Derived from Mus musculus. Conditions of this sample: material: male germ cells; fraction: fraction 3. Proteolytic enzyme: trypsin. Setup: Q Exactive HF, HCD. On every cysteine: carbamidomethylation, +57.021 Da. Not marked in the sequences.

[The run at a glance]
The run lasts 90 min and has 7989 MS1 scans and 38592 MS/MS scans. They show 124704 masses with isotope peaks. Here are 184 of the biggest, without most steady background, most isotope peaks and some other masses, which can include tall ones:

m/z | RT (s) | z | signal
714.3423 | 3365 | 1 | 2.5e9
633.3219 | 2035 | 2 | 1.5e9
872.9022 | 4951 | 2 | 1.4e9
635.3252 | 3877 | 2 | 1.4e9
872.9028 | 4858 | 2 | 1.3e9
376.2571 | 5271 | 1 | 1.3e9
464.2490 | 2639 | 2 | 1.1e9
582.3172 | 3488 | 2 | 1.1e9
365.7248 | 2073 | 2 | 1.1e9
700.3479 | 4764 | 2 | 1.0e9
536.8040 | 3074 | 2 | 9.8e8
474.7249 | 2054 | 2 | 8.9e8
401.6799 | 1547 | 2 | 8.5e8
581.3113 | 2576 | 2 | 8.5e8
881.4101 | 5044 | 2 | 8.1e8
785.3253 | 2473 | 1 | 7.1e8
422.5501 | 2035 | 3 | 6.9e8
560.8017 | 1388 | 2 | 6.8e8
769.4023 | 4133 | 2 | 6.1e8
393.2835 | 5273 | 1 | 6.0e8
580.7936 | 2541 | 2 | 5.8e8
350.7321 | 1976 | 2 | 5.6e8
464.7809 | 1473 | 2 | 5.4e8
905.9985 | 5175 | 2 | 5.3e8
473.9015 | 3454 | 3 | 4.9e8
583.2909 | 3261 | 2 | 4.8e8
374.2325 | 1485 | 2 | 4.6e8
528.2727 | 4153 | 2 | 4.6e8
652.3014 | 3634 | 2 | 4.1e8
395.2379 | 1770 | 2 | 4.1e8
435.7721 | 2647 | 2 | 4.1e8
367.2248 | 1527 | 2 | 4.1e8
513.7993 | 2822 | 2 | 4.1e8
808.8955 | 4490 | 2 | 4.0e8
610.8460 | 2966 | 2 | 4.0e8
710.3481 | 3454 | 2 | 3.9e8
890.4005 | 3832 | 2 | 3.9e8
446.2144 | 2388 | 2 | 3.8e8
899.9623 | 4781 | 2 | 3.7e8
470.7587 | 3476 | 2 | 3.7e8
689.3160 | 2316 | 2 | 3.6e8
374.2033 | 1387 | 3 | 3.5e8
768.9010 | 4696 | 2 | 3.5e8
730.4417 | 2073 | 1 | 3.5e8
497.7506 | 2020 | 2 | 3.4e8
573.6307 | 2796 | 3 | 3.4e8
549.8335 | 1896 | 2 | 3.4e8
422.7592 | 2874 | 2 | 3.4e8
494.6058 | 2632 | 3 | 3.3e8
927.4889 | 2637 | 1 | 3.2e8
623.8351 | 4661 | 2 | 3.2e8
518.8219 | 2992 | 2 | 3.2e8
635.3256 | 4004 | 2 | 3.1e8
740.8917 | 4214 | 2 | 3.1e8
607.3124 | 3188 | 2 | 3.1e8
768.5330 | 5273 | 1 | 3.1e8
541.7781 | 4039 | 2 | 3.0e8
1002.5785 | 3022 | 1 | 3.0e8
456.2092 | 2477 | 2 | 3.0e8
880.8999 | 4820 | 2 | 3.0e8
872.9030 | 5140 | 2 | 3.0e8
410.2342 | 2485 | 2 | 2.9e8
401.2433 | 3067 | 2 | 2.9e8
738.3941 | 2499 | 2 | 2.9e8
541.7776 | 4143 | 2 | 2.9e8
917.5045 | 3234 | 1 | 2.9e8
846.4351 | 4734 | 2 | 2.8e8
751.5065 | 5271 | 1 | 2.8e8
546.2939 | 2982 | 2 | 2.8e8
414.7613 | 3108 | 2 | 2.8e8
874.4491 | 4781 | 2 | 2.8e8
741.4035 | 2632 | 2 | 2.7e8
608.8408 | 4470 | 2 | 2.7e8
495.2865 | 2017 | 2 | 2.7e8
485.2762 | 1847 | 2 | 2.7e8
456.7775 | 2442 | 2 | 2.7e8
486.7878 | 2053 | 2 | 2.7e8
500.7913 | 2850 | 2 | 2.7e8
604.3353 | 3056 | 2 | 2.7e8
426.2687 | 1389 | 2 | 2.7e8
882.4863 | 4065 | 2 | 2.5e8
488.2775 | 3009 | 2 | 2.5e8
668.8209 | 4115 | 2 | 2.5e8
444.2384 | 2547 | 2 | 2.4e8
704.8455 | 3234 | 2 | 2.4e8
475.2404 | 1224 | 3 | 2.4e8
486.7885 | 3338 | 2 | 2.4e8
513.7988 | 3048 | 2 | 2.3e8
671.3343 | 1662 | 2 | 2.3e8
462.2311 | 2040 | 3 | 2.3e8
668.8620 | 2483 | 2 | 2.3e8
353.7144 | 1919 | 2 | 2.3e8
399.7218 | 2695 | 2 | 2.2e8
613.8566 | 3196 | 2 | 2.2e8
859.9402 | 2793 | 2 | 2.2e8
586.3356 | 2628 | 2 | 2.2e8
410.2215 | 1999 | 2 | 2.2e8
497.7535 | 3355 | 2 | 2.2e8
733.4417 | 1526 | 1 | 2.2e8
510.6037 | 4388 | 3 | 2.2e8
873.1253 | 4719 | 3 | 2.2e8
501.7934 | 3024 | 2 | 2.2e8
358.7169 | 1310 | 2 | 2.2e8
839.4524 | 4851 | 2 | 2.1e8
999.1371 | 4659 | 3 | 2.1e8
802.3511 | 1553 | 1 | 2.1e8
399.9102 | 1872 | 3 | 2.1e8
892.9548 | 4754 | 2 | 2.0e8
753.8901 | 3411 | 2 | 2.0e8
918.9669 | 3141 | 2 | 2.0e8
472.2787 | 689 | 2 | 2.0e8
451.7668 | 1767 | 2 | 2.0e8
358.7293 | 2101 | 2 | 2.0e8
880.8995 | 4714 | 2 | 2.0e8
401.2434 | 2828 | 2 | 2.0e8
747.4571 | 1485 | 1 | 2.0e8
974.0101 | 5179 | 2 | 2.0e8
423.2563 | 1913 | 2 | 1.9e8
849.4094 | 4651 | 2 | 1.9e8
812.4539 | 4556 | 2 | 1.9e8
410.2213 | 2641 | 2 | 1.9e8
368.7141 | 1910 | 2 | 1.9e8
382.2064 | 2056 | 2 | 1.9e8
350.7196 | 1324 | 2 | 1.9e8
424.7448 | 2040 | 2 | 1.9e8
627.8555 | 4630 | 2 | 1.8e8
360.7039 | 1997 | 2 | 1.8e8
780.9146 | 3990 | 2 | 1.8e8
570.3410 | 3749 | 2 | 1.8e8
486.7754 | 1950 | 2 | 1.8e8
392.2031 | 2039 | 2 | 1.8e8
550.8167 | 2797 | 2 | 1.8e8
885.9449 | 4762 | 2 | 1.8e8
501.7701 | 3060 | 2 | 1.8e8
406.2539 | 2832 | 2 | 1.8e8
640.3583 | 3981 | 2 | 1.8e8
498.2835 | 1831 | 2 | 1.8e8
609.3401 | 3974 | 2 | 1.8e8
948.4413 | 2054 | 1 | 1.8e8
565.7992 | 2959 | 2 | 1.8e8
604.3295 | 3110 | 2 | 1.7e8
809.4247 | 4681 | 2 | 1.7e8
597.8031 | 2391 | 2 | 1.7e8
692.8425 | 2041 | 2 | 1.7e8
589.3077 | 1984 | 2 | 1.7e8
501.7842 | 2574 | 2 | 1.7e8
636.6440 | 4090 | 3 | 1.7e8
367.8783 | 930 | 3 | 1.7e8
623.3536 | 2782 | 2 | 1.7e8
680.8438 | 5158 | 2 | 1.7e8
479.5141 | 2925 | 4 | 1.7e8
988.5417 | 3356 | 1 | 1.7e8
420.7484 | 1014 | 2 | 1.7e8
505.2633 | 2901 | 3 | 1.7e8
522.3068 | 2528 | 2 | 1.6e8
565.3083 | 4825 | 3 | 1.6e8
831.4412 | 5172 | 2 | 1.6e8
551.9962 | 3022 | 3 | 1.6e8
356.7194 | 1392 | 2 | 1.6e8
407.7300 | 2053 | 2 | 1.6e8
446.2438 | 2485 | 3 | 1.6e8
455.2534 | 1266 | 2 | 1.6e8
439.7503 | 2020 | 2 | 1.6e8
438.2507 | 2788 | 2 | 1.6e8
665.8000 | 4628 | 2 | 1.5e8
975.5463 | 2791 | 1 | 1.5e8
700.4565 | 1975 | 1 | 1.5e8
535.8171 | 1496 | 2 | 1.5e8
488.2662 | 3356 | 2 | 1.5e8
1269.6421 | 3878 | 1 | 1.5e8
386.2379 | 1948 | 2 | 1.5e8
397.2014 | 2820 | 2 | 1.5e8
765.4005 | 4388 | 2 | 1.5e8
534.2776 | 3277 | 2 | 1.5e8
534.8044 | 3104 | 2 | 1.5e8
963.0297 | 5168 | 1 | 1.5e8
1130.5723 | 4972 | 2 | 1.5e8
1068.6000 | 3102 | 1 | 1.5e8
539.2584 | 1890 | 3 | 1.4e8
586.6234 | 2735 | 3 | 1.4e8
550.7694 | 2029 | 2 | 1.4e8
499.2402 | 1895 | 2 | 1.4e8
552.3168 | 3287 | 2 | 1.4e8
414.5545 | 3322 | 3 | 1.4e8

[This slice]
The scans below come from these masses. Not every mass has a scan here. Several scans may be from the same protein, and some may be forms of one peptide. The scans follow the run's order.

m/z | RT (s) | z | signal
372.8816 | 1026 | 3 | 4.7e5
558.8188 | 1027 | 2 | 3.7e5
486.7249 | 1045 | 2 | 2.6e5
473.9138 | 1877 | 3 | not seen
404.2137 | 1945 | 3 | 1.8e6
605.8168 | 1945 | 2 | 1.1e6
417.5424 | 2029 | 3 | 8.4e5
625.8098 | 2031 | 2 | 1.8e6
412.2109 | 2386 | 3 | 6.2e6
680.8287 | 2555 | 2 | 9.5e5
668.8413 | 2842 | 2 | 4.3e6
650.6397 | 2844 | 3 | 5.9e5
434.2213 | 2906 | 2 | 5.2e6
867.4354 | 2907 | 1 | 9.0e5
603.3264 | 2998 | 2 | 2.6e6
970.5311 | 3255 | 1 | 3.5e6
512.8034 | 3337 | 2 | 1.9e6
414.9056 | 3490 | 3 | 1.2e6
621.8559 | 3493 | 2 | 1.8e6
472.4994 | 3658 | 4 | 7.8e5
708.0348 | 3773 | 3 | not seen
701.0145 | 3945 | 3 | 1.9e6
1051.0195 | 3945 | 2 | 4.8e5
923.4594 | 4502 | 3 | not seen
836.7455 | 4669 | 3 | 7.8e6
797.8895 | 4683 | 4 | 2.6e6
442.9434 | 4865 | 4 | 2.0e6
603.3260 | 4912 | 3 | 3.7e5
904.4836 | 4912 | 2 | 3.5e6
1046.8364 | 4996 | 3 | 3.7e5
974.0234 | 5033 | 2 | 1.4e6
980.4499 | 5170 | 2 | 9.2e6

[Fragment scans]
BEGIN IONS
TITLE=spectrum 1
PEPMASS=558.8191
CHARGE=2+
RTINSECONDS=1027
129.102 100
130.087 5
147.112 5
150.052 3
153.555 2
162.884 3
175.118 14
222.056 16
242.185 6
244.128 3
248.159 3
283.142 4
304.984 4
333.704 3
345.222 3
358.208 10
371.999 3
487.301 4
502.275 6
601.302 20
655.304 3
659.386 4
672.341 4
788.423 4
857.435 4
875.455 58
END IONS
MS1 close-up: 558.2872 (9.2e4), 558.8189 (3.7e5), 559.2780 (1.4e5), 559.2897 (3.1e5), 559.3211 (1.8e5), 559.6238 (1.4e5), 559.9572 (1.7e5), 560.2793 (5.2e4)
Match: LKSETAAAAVR (0.99)
Interpreted peaks: y9 at 875.455, y1 at 175.118, b2 at 242.185, y10^2 at 502.275, y7 at 659.386, y8 at 788.423, y9-18 at 857.435, y5 at 487.301, y3 at 345.222, int. TAA at 244.128

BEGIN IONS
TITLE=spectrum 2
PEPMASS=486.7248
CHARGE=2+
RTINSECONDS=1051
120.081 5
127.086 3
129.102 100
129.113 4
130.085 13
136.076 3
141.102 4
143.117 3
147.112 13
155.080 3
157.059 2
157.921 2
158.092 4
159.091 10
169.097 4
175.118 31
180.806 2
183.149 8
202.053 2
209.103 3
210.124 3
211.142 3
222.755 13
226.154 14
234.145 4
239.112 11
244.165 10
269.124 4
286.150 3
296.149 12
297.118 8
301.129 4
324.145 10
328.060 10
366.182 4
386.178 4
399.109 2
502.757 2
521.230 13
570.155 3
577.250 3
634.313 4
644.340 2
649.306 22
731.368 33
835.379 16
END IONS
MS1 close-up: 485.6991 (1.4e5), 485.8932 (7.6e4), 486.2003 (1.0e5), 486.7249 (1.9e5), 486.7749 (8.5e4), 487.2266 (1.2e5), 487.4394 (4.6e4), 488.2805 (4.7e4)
Match: HWSCVQR (0.80); or anything else (0.20)
Interpreted peaks: y1 at 175.118, y5 at 649.306, y6 at 835.379, a2 at 296.149, b2 at 324.145, Imm-W at 159.091, Imm-R at 129.113, y1-17 at 158.092, y2-17 at 286.150

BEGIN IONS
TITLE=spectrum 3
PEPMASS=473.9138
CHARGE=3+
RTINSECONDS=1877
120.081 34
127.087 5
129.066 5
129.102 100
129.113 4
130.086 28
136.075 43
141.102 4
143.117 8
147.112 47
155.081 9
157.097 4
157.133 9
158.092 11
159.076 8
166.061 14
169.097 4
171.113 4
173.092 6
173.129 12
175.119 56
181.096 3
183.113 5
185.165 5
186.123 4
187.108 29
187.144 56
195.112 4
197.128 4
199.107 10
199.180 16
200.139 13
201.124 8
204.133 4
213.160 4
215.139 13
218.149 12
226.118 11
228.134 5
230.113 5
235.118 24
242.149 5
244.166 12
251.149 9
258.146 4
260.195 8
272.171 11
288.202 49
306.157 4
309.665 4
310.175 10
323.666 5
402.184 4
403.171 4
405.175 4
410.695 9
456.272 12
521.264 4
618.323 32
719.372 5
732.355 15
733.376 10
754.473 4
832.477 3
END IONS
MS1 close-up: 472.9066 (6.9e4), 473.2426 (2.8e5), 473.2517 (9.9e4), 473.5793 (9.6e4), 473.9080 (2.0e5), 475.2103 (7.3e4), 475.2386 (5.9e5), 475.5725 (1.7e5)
Match: none found

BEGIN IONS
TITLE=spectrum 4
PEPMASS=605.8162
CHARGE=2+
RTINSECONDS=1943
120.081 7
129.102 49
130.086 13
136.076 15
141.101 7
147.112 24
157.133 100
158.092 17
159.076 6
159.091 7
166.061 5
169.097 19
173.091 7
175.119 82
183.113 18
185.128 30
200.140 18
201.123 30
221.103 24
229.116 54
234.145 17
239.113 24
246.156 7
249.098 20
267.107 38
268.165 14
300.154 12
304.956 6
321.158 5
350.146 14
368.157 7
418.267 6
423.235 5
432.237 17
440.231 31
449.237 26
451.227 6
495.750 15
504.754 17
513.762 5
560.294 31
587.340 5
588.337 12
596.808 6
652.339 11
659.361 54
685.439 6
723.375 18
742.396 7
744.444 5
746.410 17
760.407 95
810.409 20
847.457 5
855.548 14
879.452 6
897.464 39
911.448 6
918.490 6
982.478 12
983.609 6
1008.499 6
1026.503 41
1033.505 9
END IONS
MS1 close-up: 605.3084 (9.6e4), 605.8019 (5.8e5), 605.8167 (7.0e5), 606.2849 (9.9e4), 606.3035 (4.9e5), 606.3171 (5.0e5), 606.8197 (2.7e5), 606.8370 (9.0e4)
Match: AIEHTVQWAR (0.99)
Interpreted peaks: a2 at 157.133, y6 at 760.407, y1 at 175.119, y5 at 659.361, y8 at 1026.503, y7 at 897.464, int. EH at 267.107, y7-18^2 at 440.231, y4 at 560.294, b2 at 185.128, int. TV at 201.123, y7^2 at 449.237, int. HT-18 at 221.103, int. HT at 239.113, int. EH-18 at 249.098, int. TV-18 at 183.113, y8-18^2 at 504.754, y3 at 432.237, y1-17 at 158.092, int. EHT-18 at 350.146, Imm-W at 159.091, y6-18 at 742.396, y2 at 246.156, int. EHT at 368.157, prec-18^2 at 596.808, y8-18 at 1008.499, y7-18 at 879.452, b4 at 451.227, y8^2 at 513.762, a4 at 423.235

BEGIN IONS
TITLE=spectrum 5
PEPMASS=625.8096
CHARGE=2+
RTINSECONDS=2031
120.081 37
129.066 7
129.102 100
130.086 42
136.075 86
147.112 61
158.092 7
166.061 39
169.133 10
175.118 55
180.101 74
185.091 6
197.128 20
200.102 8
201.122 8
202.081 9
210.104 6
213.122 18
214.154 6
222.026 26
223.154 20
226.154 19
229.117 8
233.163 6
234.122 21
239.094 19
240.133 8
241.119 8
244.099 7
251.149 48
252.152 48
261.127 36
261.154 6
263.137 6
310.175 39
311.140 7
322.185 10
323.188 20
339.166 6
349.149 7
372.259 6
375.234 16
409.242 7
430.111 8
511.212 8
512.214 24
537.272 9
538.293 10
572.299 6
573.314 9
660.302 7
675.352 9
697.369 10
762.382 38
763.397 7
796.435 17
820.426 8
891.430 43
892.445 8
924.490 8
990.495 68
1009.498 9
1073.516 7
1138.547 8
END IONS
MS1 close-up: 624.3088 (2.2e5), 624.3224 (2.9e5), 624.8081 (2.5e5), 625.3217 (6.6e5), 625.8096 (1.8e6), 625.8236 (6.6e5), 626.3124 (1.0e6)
Match: LM[+15.9949]VESHYSLR (0.99)
Interpreted peaks: Imm-Y at 136.075, y8 at 990.495, y1 at 175.118, y7 at 891.430, y6 at 762.382, b2 at 261.127, b2-64 at 197.128, y3 at 375.234, y4 at 538.293, y5 at 675.352, y1-17 at 158.092

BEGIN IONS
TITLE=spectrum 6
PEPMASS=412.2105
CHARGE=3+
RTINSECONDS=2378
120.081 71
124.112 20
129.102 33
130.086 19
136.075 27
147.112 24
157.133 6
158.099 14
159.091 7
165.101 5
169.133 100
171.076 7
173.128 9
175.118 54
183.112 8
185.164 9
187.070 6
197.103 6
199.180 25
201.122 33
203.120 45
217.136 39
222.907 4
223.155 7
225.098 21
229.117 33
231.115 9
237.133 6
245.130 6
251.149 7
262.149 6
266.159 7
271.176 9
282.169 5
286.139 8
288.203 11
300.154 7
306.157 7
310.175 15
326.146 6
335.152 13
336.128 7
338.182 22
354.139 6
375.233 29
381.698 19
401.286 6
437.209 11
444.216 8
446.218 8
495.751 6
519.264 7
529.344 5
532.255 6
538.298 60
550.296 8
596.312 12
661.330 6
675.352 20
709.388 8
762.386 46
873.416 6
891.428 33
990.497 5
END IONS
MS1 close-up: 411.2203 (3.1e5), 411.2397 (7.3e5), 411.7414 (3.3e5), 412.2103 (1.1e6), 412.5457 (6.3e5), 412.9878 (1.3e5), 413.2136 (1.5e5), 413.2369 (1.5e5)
Relative to scan 5, the neutral mass is about 15.99 Da lighter. Shared peaks include that scan's y1, y3, y4, y5, y6, y7 and y8. Moved by the same mass: that scan's b2 to 245.130.
Match: LMVESHYSLR (0.99)
Interpreted peaks: y4 at 538.298, y1 at 175.118, y6 at 762.386, a2 at 217.136, y7 at 891.428, y3 at 375.233, Imm-Y at 136.075, y5^2 at 338.182, y5 at 675.352, y6^2 at 381.698, y2 at 288.203, y7-18^2 at 437.209, y2-17 at 271.176, y7^2 at 446.218, int. ESH-18 at 336.128, y8^2 at 495.751, b2 at 245.130, int. ESH at 354.139, y7-18 at 873.416, y8 at 990.497

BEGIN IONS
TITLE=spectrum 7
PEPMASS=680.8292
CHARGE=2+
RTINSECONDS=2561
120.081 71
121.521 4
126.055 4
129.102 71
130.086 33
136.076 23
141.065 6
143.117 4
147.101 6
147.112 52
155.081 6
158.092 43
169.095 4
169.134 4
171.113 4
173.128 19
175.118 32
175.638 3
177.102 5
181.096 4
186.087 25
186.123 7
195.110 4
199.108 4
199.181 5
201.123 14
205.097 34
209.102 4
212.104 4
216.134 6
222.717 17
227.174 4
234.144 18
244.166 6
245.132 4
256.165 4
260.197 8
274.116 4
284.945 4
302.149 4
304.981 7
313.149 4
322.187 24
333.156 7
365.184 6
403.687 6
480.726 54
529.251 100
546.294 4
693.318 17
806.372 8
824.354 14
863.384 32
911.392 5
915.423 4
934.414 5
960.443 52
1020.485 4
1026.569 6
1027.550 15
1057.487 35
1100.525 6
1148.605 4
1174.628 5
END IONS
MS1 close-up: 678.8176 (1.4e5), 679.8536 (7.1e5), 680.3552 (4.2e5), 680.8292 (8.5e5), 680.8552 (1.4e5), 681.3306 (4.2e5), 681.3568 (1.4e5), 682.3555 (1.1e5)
Match: FGVPPGPTNEMSK (0.99)
Interpreted peaks: y10^2 at 529.251, Imm-F at 120.081, y1-18 at 129.102, y9^2 at 480.726, y9 at 960.443, y1 at 147.112, y10 at 1057.487, b2 at 205.097, y1-17 at 130.086, y8 at 863.384, y2 at 234.144, y7 at 806.372, y2-18 at 216.134, int. PG at 155.081, y7^2 at 403.687, y3 at 365.184, a2 at 177.102, int. PT at 199.108, int. PT-28 at 171.113, int. PTN at 313.149, int. PT-18 at 181.096

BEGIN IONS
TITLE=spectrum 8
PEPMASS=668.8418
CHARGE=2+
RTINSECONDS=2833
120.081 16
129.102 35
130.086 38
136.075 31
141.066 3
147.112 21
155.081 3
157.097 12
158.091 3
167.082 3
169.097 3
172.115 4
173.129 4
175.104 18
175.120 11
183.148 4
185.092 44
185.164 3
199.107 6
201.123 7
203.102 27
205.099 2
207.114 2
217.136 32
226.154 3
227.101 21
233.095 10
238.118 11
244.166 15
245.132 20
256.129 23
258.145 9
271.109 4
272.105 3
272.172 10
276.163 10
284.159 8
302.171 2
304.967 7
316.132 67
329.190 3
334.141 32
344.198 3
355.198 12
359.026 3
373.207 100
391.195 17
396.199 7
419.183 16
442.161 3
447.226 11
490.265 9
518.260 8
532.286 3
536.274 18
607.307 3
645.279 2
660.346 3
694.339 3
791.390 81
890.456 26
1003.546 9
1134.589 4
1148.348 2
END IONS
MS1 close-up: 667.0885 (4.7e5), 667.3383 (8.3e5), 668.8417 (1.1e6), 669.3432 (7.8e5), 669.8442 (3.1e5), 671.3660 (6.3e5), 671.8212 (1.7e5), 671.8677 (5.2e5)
Match: TTMIVPSAYPEK (0.99)
Interpreted peaks: y3 at 373.207, y7 at 791.390, b3-18 at 316.132, b2-18 at 185.092, y1-17 at 130.086, y1-18 at 129.102, b3 at 334.141, int. MI-28 at 217.136, Imm-Y at 136.075, b2 at 203.102, y8 at 890.456, int. PSA at 256.129, int. PE at 227.101, y1 at 147.112, int. MI at 245.132, a2 at 175.104, y4 at 536.274, y3-18 at 355.198, b4 at 447.226, int. PSA-18 at 238.118, int. TM at 233.095, y2-18 at 258.145, y9 at 1003.546, y4-18 at 518.260, int. VPS at 284.159, y7^2 at 396.199, int. PE-28 at 199.107, y10 at 1134.589, y6 at 694.339, int. MIV at 344.198, y5 at 607.307, int. TM-28 at 205.099

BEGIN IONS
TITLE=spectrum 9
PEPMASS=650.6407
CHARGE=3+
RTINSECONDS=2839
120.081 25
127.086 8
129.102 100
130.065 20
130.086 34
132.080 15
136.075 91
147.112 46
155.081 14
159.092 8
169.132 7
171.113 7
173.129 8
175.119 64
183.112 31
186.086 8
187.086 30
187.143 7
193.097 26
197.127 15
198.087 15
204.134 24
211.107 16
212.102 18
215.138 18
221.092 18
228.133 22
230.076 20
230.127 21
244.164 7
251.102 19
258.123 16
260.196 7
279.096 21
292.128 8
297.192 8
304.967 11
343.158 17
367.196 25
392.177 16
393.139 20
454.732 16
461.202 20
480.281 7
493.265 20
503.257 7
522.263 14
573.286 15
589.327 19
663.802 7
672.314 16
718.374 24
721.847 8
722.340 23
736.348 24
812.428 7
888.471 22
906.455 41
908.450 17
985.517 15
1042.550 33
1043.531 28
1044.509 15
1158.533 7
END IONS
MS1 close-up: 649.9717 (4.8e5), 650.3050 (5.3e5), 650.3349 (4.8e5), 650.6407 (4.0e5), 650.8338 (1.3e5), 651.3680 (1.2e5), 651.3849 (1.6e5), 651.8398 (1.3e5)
Match: LNDYVNADHGLYFNHR isolated at M+2 (0.99)
Interpreted peaks: Imm-Y at 136.075, y1 at 175.119, y7 at 906.455, Imm-F at 120.081, y5 at 736.348, b2 at 228.133, int. NDY at 393.139, b3 at 343.158, y11^2 at 672.314, b2-17 at 211.107, y4 at 573.286, y8^2 at 522.263, y12^2 at 721.847, y11-17^2 at 663.802, y9 at 1158.533

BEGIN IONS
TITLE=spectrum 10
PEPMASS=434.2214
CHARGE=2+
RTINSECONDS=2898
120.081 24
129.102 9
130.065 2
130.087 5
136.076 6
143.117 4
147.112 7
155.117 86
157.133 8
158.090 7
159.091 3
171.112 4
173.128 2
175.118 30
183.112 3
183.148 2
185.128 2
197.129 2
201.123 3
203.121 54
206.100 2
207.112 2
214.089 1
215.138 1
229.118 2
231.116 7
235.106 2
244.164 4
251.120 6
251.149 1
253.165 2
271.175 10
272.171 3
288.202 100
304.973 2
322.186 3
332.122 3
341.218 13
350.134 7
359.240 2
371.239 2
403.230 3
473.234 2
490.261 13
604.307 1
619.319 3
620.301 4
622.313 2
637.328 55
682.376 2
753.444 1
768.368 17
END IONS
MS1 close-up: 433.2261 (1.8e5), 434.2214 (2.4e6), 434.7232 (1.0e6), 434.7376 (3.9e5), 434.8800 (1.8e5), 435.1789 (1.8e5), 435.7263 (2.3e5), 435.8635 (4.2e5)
Match: VMFSDLR (0.99)
Interpreted peaks: y2 at 288.202, y5 at 637.328, a2 at 203.121, y1 at 175.118, Imm-F at 120.081, y6 at 768.368, y4 at 490.261, y2-17 at 271.175, b2 at 231.116, y1-17 at 158.090, int. FSD at 350.134, y5-17 at 620.301, int. DL-28 at 201.123, y3 at 403.230, int. FSD-18 at 332.122, y5-18 at 619.319, int. FS-28 at 207.112, int. FS at 235.106, int. DL at 229.118, y4-17 at 473.234

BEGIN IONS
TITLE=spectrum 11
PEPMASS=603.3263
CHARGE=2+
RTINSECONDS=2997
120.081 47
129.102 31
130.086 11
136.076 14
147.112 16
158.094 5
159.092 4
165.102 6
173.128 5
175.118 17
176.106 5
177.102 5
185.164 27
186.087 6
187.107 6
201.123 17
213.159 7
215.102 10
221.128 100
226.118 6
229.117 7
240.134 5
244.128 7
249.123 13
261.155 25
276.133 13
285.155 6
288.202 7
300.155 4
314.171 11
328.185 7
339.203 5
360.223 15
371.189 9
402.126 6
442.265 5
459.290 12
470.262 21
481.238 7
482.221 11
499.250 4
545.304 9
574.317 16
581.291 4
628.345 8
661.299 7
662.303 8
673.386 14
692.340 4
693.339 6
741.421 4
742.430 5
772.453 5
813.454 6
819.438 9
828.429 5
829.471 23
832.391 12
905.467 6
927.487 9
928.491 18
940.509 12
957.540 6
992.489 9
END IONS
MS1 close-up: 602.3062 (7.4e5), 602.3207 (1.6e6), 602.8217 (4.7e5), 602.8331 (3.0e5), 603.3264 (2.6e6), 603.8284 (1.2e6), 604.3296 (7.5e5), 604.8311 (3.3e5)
Match: TFQGVVDVVNK (0.99)
Interpreted peaks: a2 at 221.128, Imm-F at 120.081, y1-18 at 129.102, y2 at 261.155, y8 at 829.471, y9-18^2 at 470.262, y1 at 147.112, y5 at 574.317, y3 at 360.223, y6 at 673.386, int. FQ at 276.133, b2 at 249.123, y9-17 at 940.509, y4 at 459.290, int. VVD at 314.171, y1-17 at 130.086, int. VD at 215.102, b9-18 at 927.487, int. GVVD at 371.189, y2-17 at 244.128, int. QG at 186.087, int. QGV at 285.155, int. VD-28 at 187.107, y9 at 957.540, y4-17 at 442.265, b8-18 at 828.429, y7 at 772.453, int. QG-28 at 158.094

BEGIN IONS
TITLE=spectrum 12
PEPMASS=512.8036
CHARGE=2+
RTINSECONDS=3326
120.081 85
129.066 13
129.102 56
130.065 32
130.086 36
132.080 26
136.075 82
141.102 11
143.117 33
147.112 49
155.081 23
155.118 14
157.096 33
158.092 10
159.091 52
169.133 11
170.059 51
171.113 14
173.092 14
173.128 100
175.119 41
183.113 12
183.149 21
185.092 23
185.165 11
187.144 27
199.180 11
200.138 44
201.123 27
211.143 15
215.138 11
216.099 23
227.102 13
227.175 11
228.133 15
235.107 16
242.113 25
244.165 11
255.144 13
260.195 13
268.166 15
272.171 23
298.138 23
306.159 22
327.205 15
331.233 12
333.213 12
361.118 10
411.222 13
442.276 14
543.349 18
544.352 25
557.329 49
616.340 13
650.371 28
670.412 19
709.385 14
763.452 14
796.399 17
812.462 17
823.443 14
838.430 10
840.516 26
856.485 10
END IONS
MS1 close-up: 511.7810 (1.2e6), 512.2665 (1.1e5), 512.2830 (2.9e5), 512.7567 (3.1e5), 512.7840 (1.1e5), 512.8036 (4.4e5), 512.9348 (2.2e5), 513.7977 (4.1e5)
Match: SPGLLPEALK (0.99)
Interpreted peaks: y1-18 at 129.102, y5 at 557.329, y1 at 147.112, y1-17 at 130.086, a2 at 157.096, y8 at 840.516, b3 at 242.113, b2 at 185.092, y6 at 670.412, y2 at 260.195, y3 at 331.233

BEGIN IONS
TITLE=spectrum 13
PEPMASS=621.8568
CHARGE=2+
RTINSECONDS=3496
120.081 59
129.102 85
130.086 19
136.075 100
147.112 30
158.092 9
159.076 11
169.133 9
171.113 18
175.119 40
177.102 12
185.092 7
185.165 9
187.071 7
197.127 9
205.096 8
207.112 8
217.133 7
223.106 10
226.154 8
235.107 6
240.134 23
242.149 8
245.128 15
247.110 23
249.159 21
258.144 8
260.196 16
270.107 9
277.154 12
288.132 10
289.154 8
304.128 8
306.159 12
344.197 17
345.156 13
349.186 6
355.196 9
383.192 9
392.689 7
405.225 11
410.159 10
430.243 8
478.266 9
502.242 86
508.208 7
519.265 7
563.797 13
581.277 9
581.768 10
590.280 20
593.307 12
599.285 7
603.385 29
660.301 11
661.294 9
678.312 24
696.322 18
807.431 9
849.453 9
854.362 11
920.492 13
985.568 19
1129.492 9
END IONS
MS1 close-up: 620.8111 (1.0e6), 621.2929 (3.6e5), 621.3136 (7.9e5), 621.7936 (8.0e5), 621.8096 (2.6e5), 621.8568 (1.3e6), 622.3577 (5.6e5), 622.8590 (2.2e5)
Match: KEPDGIPFVLK (0.99)
Interpreted peaks: y1-18 at 129.102, Imm-F at 120.081, y1 at 147.112, y5 at 603.385, b2-18 at 240.134, y1-17 at 130.086, y9 at 985.568, y2 at 260.196, b3 at 355.196, b2 at 258.144

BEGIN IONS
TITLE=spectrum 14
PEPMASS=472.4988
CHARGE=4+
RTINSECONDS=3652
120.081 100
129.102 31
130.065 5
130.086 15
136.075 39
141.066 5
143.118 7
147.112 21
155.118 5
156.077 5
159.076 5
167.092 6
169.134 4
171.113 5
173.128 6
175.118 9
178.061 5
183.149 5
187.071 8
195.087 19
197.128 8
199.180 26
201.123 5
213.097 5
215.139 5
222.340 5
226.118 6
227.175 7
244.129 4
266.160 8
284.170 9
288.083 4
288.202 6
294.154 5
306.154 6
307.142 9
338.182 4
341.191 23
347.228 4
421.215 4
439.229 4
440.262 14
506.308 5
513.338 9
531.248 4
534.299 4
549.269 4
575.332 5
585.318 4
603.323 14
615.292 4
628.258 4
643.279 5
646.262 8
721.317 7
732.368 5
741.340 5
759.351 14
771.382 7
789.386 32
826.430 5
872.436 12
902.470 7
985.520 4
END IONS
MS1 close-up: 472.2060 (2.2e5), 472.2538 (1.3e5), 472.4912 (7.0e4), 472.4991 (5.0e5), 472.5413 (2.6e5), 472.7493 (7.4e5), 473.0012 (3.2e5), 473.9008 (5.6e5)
Match: LLDKDTGELLGEYVGHK (0.99)
Interpreted peaks: Imm-Y at 136.075, y7 at 789.386, y1-18 at 129.102, a2 at 199.180, y3 at 341.191, y1 at 147.112, y1-17 at 130.086, y5 at 603.323, y4 at 440.262, b8 at 872.436, y2 at 284.170, y2-18 at 266.160, y8 at 902.470, b2 at 227.175, y7-18 at 771.382, y6 at 732.368, int. VGH at 294.154, b9 at 985.520, b5 at 585.318

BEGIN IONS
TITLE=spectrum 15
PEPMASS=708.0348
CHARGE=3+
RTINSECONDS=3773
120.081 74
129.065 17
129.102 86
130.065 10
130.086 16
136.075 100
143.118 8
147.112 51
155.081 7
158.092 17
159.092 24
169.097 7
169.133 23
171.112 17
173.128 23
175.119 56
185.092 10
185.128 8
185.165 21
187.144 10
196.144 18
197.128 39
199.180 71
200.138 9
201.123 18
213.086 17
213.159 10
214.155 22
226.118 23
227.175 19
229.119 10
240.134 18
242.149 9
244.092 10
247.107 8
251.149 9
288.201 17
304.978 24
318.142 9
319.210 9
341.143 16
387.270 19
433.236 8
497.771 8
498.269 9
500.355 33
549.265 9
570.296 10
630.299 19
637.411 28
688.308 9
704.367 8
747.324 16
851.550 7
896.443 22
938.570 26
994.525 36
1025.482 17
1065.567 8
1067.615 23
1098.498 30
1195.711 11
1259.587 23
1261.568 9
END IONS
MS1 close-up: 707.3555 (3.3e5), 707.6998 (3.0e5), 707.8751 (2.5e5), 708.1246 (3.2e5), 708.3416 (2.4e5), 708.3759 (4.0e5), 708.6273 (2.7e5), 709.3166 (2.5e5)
Match: DPQFSATPVLAPDVIHAQSK isolated at M+1 (0.90)
Interpreted peaks: y1-18 at 129.102, Imm-F at 120.081, y1 at 147.112, y9 at 994.525, b2 at 213.086, y1-17 at 130.086, b7 at 747.324, b3 at 341.143, y5 at 570.296, a2 at 185.092, y9^2+i at 498.269, y4 at 433.236, y9^2 at 497.771, y10 at 1065.567

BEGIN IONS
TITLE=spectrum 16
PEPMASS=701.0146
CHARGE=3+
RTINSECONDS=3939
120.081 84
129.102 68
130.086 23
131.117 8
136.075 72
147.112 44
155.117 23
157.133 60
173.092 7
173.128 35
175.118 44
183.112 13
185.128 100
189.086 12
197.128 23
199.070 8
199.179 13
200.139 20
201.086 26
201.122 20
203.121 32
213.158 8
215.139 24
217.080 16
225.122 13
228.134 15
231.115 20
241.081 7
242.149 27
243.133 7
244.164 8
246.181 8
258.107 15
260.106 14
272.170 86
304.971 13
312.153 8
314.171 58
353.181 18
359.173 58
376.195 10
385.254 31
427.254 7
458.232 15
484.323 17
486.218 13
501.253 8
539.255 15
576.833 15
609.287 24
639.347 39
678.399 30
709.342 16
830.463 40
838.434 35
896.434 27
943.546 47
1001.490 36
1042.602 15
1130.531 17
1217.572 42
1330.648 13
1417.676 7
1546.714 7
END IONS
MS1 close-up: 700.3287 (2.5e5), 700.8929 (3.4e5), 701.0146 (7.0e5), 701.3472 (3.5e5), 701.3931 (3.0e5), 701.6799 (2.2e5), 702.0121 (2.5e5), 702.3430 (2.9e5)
Match: LAELQESLSEYCGHVIPR (0.99)
Interpreted peaks: b2 at 185.128, y2 at 272.170, Imm-Y at 136.075, a2 at 157.133, b3 at 314.171, y1 at 175.118, y10 at 1217.572, y8 at 1001.490, y7 at 838.434, int. SL-28 at 173.128, y3 at 385.254, y6 at 678.399, int. LQ at 242.149, int. AE at 201.086, y10^2 at 609.287, int. EL-28 at 215.139, int. SL at 201.122, y9 at 1130.531, y4 at 484.323, y12^2 at 709.342, int. ES at 217.080, int. QE at 258.107, int. SL-18 at 183.112, y11 at 1330.648, int. EL-18 at 225.122, int. ES-28 at 189.086, int. ES-18 at 199.070, int. VI at 213.158, y8^2 at 501.253, y12 at 1417.676, int. EL at 243.133, int. AE-28 at 173.092, y13 at 1546.714, b4 at 427.254

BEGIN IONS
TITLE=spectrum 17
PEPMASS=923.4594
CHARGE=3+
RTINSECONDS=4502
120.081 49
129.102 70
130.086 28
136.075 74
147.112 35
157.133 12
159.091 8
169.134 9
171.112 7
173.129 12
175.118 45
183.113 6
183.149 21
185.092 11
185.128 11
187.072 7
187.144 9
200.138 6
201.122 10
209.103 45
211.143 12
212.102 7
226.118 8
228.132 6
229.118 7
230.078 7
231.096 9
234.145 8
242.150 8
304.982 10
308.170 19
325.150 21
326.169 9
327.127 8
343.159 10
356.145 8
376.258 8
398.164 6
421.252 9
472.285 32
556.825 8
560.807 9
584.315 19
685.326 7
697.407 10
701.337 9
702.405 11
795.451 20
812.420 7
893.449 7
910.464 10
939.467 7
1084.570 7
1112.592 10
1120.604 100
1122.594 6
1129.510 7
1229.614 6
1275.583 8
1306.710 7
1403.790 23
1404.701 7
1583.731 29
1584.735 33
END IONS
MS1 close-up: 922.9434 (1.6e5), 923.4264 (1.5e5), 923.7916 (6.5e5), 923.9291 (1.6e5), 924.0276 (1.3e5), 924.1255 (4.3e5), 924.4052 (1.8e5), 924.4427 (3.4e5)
Match: AHVLYIDYGNEEMIPIDSVHPLSR (0.99)
Interpreted peaks: y10 at 1120.604, Imm-Y at 136.075, b2 at 209.103, y1 at 175.118, y4 at 472.285, int. IP-28 at 183.149, y7 at 795.451, b5 at 584.315, b3 at 308.170, int. IP at 211.143, int. LS-28 at 173.129, b6 at 697.407, int. LS at 201.122, y8 at 910.464, int. PID at 326.169, y10^2 at 560.807, b4 at 421.252, b11 at 1275.583, b7 at 812.420, y8-17 at 893.449, b10-17 at 1129.510, int. ID at 229.118, int. LS-18 at 183.113, y4-17^2 at 228.132

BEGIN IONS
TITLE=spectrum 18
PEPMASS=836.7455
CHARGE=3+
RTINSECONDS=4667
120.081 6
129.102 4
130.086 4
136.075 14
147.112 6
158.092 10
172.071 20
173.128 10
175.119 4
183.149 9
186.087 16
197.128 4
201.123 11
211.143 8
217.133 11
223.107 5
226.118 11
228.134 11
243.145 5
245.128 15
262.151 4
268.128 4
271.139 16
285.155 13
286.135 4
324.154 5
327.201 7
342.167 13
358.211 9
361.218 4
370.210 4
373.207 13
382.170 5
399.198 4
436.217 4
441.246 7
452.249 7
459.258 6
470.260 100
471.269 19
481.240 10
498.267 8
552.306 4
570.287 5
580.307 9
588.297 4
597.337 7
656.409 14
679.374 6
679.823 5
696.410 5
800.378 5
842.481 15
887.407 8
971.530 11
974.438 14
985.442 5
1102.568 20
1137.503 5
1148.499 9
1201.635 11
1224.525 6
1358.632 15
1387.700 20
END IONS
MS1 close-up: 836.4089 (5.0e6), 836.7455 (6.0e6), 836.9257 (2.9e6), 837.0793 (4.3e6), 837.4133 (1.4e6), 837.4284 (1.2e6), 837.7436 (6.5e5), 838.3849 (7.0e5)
Match: GNVQVVVPFLTESYSSSQDPPEK isolated at M+1 (0.99)
Interpreted peaks: y4 at 470.260, b2 at 172.071, b3 at 271.139, int. PF at 245.128, Imm-Y at 136.075, y9 at 974.438, y3 at 373.207, int. PF-28 at 217.133, int. VQ at 228.134, b5-17 at 481.240, b6-17 at 580.307, int. PFL at 358.211, y8 at 887.407, b5 at 498.267, int. NVQV at 441.246, int. VQV at 327.201, b6 at 597.337, y4-18 at 452.249, Imm-F at 120.081, y11 at 1224.525, b7-17 at 679.374, int. PFLT at 459.258, y1 at 147.112, y10 at 1137.503, a3 at 243.145, b4-17 at 382.170, int. PPE at 324.154, y7 at 800.378, y1-17 at 130.086, b4 at 399.198, int. VP at 197.128, y1-18 at 129.102, int. PFLTE at 588.297

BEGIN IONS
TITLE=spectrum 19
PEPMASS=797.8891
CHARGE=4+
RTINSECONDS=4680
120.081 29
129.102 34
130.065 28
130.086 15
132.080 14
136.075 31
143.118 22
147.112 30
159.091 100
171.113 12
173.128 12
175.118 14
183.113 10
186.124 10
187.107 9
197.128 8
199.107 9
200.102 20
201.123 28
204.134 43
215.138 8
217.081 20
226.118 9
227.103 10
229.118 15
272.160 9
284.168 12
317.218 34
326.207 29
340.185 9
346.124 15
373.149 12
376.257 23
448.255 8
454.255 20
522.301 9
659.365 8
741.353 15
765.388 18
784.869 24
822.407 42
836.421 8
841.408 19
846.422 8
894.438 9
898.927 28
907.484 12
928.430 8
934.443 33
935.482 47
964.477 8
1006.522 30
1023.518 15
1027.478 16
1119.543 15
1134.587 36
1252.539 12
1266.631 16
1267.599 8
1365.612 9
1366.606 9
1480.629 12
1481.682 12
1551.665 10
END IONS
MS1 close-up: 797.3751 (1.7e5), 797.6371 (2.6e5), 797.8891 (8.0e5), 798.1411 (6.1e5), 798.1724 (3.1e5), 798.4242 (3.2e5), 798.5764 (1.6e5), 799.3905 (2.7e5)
Match: AVTLHDQGIAQWADLSSQFCLREEDIGK isolated at M+1 (0.99)
Interpreted peaks: Imm-W at 159.091, b9 at 935.482, y2 at 204.134, b8 at 822.407, b11 at 1134.587, y1-18 at 129.102, y3 at 317.218, y16^2 at 934.443, b10 at 1006.522, y1 at 147.112, Imm-F at 120.081, int. VT at 201.123, y15^2 at 898.927, y13^2 at 784.869, a2 at 143.118, int. AQ at 200.102, y14^2 at 841.408, b7 at 765.388, y17^2 at 1027.478, y12^2 at 741.353, y9 at 1119.543, y1-17 at 130.086, int. DL at 229.118, b2 at 171.113, y12 at 1481.682, int. VT-28 at 173.128, int. WAD at 373.149, int. VT-18 at 183.113, y2-18 at 186.124, b5 at 522.301, b3 at 272.160, y2-17 at 187.107, y7 at 846.422, y22-17^2 at 1267.599, int. TL at 215.138, int. TL-18 at 197.128

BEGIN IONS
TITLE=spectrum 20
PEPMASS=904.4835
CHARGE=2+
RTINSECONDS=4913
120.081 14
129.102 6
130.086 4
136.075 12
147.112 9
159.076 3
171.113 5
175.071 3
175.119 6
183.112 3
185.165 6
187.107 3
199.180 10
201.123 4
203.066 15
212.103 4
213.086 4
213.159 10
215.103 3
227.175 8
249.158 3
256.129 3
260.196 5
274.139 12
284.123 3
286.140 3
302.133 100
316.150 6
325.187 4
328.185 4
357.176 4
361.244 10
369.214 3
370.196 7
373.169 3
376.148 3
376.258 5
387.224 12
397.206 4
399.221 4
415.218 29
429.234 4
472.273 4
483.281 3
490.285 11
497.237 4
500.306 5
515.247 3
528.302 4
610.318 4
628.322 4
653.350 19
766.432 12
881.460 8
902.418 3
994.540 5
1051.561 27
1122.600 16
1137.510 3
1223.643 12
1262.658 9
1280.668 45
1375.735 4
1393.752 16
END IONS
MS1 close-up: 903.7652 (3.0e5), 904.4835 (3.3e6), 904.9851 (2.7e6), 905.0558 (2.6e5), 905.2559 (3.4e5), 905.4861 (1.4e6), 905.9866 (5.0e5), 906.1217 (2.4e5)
Match: SDVLLGTAGLDIYETLK (0.99)
Interpreted peaks: b3 at 302.133, y12 at 1280.668, b4 at 415.218, y9 at 1051.561, y5 at 653.350, y10 at 1122.600, y13 at 1393.752, b2 at 203.066, Imm-Y at 136.075, a3 at 274.139, a4 at 387.224, y6 at 766.432, y11 at 1223.643, y4 at 490.285, y3 at 361.244, int. LL-28 at 199.180, int. VL at 213.159, y12-18 at 1262.658, y1 at 147.112, int. LL at 227.175, y7 at 881.460, y1-18 at 129.102, int. VL-28 at 185.165, y8 at 994.540, y2 at 260.196, a5 at 500.306, int. LG at 171.113, b5 at 528.302, int. AGLD at 357.176, y1-17 at 130.086, int. DVL at 328.185, y13-18 at 1375.735, int. GLDI at 399.221, b4-18 at 397.206, y4-18 at 472.273, a2 at 175.071, int. GLD at 286.140, int. DV at 215.103, int. DV-28 at 187.107, int. GT at 159.076, b3-18 at 284.123

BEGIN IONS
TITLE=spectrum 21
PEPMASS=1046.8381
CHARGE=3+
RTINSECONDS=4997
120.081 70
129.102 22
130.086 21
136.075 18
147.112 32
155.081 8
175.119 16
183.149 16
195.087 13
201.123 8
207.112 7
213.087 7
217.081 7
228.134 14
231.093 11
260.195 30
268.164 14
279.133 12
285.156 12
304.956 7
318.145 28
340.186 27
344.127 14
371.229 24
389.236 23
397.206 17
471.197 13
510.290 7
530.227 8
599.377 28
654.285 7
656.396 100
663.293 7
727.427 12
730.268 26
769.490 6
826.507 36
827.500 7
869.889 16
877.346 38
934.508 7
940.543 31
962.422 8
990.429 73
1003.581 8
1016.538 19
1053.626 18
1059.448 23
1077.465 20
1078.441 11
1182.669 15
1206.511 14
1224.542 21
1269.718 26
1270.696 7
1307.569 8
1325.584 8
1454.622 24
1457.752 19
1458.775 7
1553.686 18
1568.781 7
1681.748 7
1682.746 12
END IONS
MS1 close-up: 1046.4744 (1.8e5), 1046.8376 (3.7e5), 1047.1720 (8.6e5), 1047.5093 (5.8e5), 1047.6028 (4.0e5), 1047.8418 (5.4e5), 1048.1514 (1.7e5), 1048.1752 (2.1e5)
Match: HGFESGDFISFTEVQGMSELNGIGPIEIK (0.99)
Interpreted peaks: y6 at 656.396, b9 at 990.429, Imm-F at 120.081, b8 at 877.346, y8 at 826.507, y1 at 147.112, y9 at 940.543, y2 at 260.195, y5 at 599.377, int. PIE at 340.186, y12 at 1269.718, b7 at 730.268, b13 at 1454.622, y3-18 at 371.229, y3 at 389.236, b10-18 at 1059.448, y1-18 at 129.102, b11 at 1224.542, y1-17 at 130.086, b10 at 1077.465, y14 at 1457.752, y10 at 1053.626, b14 at 1553.686, int. GPIE at 397.206, b16^2 at 869.889, y11 at 1182.669, int. IGP at 268.164, int. VQ at 228.134, b11-18 at 1206.511, b2 at 195.087, b4 at 471.197, int. VQG at 285.156, b15+i at 1682.746, b10-18^2 at 530.227, int. GP at 155.081, b12 at 1325.584, int. IS at 201.123, b12-18 at 1307.569, y15-17 at 1568.781, b12^2 at 663.293, b15 at 1681.748, b12-18^2 at 654.285, int. ES at 217.081, y7 at 769.490

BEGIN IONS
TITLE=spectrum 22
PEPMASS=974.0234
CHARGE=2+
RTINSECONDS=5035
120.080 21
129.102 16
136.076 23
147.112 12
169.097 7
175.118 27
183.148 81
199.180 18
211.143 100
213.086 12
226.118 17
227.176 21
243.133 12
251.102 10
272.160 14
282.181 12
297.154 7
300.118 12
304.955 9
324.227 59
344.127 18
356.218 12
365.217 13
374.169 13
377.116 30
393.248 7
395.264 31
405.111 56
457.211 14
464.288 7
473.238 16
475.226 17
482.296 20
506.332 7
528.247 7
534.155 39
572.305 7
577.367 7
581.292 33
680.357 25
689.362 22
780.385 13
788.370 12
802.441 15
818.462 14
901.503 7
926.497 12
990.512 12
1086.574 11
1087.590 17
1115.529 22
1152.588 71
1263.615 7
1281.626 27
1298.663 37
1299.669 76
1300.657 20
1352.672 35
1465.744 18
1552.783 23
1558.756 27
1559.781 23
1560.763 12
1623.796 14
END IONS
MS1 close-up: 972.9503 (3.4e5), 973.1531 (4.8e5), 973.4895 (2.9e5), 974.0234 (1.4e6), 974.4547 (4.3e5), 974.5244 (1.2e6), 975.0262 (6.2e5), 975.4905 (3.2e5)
Match: PLLASLAEPEFVVTDFAK (0.99)
Interpreted peaks: b2 at 211.143, a2 at 183.148, y10 at 1152.588, b3 at 324.227, y12 at 1352.672, y5 at 581.292, b4 at 395.264, y11 at 1281.626, y6 at 680.357, y14 at 1552.783, int. LL at 227.176, Imm-F at 120.080, b5 at 482.296, int. LL-28 at 199.180, y13 at 1465.744, y1-18 at 129.102, int. PEFV at 473.238, int. LAS at 272.160, y3 at 365.217, int. PEF at 374.169, y1 at 147.112, y8 at 926.497, y11-18 at 1263.615, int. PEFVV at 572.305, b5-18 at 464.288, b6-18 at 577.367

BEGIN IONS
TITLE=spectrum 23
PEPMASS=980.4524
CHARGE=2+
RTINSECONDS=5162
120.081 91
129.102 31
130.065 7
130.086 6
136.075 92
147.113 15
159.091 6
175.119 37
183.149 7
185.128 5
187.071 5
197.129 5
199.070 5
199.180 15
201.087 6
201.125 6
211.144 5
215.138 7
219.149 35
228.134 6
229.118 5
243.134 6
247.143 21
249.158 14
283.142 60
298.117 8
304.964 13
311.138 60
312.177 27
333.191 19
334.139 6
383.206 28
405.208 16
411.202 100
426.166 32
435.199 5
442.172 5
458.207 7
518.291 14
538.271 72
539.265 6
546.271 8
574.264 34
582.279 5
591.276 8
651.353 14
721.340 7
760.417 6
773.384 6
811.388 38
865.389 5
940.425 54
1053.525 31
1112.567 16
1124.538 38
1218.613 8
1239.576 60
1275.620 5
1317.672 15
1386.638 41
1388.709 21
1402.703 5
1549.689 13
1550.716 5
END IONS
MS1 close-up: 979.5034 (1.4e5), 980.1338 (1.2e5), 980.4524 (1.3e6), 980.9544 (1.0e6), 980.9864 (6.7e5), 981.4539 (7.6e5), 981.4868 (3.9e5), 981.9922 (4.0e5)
Match: [-17.0265]-QWLYFDALECLPEHR (0.99)
Interpreted peaks: b3 at 411.202, Imm-Y at 136.075, Imm-F at 120.081, y4 at 538.271, y10 at 1239.576, y7 at 940.425, y11 at 1386.638, y6 at 811.388, y9 at 1124.538, y1 at 175.119, b4 at 574.264, int. YFD at 426.166, y8 at 1053.525, a3 at 383.206, y2 at 312.177, y5 at 651.353, y12 at 1549.689, a4 at 546.271, b2 at 298.117, int. LP-28 at 183.149, b5 at 721.340, int. LE-28 at 215.138, int. LE at 243.134, int. FDA at 334.139, Imm-W at 159.091, int. DA at 187.071, int. AL at 185.128, int. LP at 211.144
Probable co-eluting peptide: FYFVGDEDLLEIIGNSK (2+), giving y1 at 147.113, b2 at 311.138, y4 at 405.208, b3 at 458.207, y5 at 518.291, y7 at 760.417, y13 at 1402.703

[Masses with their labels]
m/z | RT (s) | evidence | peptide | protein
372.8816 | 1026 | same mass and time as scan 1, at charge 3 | LKSETAAAAVR | Uba1y
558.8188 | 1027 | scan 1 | LKSETAAAAVR | Uba1y
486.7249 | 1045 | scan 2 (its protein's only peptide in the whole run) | HWSCVQR (uncertain) | Hdac5, if the peptide is right (rests on one peptide)
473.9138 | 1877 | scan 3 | unassigned | -
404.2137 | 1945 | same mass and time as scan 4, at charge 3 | AIEHTVQWAR | Uba1y
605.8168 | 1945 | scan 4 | AIEHTVQWAR | Uba1y
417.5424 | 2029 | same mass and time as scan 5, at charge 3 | LM[+15.9949]VESHYSLR | Galk1
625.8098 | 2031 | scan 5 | LM[+15.9949]VESHYSLR | Galk1
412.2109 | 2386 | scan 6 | LMVESHYSLR | Galk1
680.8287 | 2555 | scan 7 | FGVPPGPTNEMSK | Uba1y
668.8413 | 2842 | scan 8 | TTMIVPSAYPEK | Arhgap29
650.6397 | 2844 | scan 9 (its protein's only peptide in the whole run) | LNDYVNADHGLYFNHR isolated at M+2 | Gemin8 (rests on one peptide)
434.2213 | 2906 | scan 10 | VMFSDLR | Tdrd1
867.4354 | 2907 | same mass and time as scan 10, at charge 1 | VMFSDLR | Tdrd1
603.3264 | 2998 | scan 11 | TFQGVVDVVNK | Gfm2
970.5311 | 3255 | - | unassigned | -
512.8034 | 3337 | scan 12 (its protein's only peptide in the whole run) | SPGLLPEALK | Fkbpl (rests on one peptide)
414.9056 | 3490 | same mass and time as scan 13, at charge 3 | KEPDGIPFVLK | Arhgap29
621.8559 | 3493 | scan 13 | KEPDGIPFVLK | Arhgap29
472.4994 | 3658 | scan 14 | LLDKDTGELLGEYVGHK | Wdr83
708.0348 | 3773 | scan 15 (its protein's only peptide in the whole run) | DPQFSATPVLAPDVIHAQSK isolated at M+1 | Cdc42bpg (rests on one peptide)
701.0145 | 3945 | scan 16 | LAELQESLSEYCGHVIPR | Tdrd1
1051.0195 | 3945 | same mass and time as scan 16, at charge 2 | LAELQESLSEYCGHVIPR | Tdrd1
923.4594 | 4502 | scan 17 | AHVLYIDYGNEEMIPIDSVHPLSR | Tdrd1
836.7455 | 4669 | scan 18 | GNVQVVVPFLTESYSSSQDPPEK isolated at M+1 | Uba1y
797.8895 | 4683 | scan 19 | AVTLHDQGIAQWADLSSQFCLREEDIGK isolated at M+1 | Uba1y
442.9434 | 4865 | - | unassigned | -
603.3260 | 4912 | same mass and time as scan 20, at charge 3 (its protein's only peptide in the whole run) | SDVLLGTAGLDIYETLK | Itch (rests on one peptide)
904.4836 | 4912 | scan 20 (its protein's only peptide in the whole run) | SDVLLGTAGLDIYETLK | Itch (rests on one peptide)
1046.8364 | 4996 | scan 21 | HGFESGDFISFTEVQGMSELNGIGPIEIK | Uba1y
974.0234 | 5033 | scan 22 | PLLASLAEPEFVVTDFAK | Uba1y
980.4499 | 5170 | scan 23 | [-17.0265]-QWLYFDALECLPEHR | Uba1y

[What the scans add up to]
- Scans 1, 4, 7, 18, 19, 21, 22 and 23: 8 peptides of Ubiquitin-like modifier-activating enzyme 1 Y (Uba1y, P31254). These scans cover residues 31-43, 97-124, 239-267, 304-321, 421-435, 526-536, 604-626 and 639-648 of its 1058 residues.
- Scans 8 and 13: 2 peptides of Rho GTPase-activating protein 29 (Arhgap29, Q8CGF1). These scans cover residues 681-691 and 1104-1115 of its 1266 residues.
- Scans 10, 16 and 17: 3 peptides of Tudor domain-containing protein 1 (Tdrd1, Q99MV1). These scans cover residues 244-250, 339-362 and 515-532 of its 1172 residues.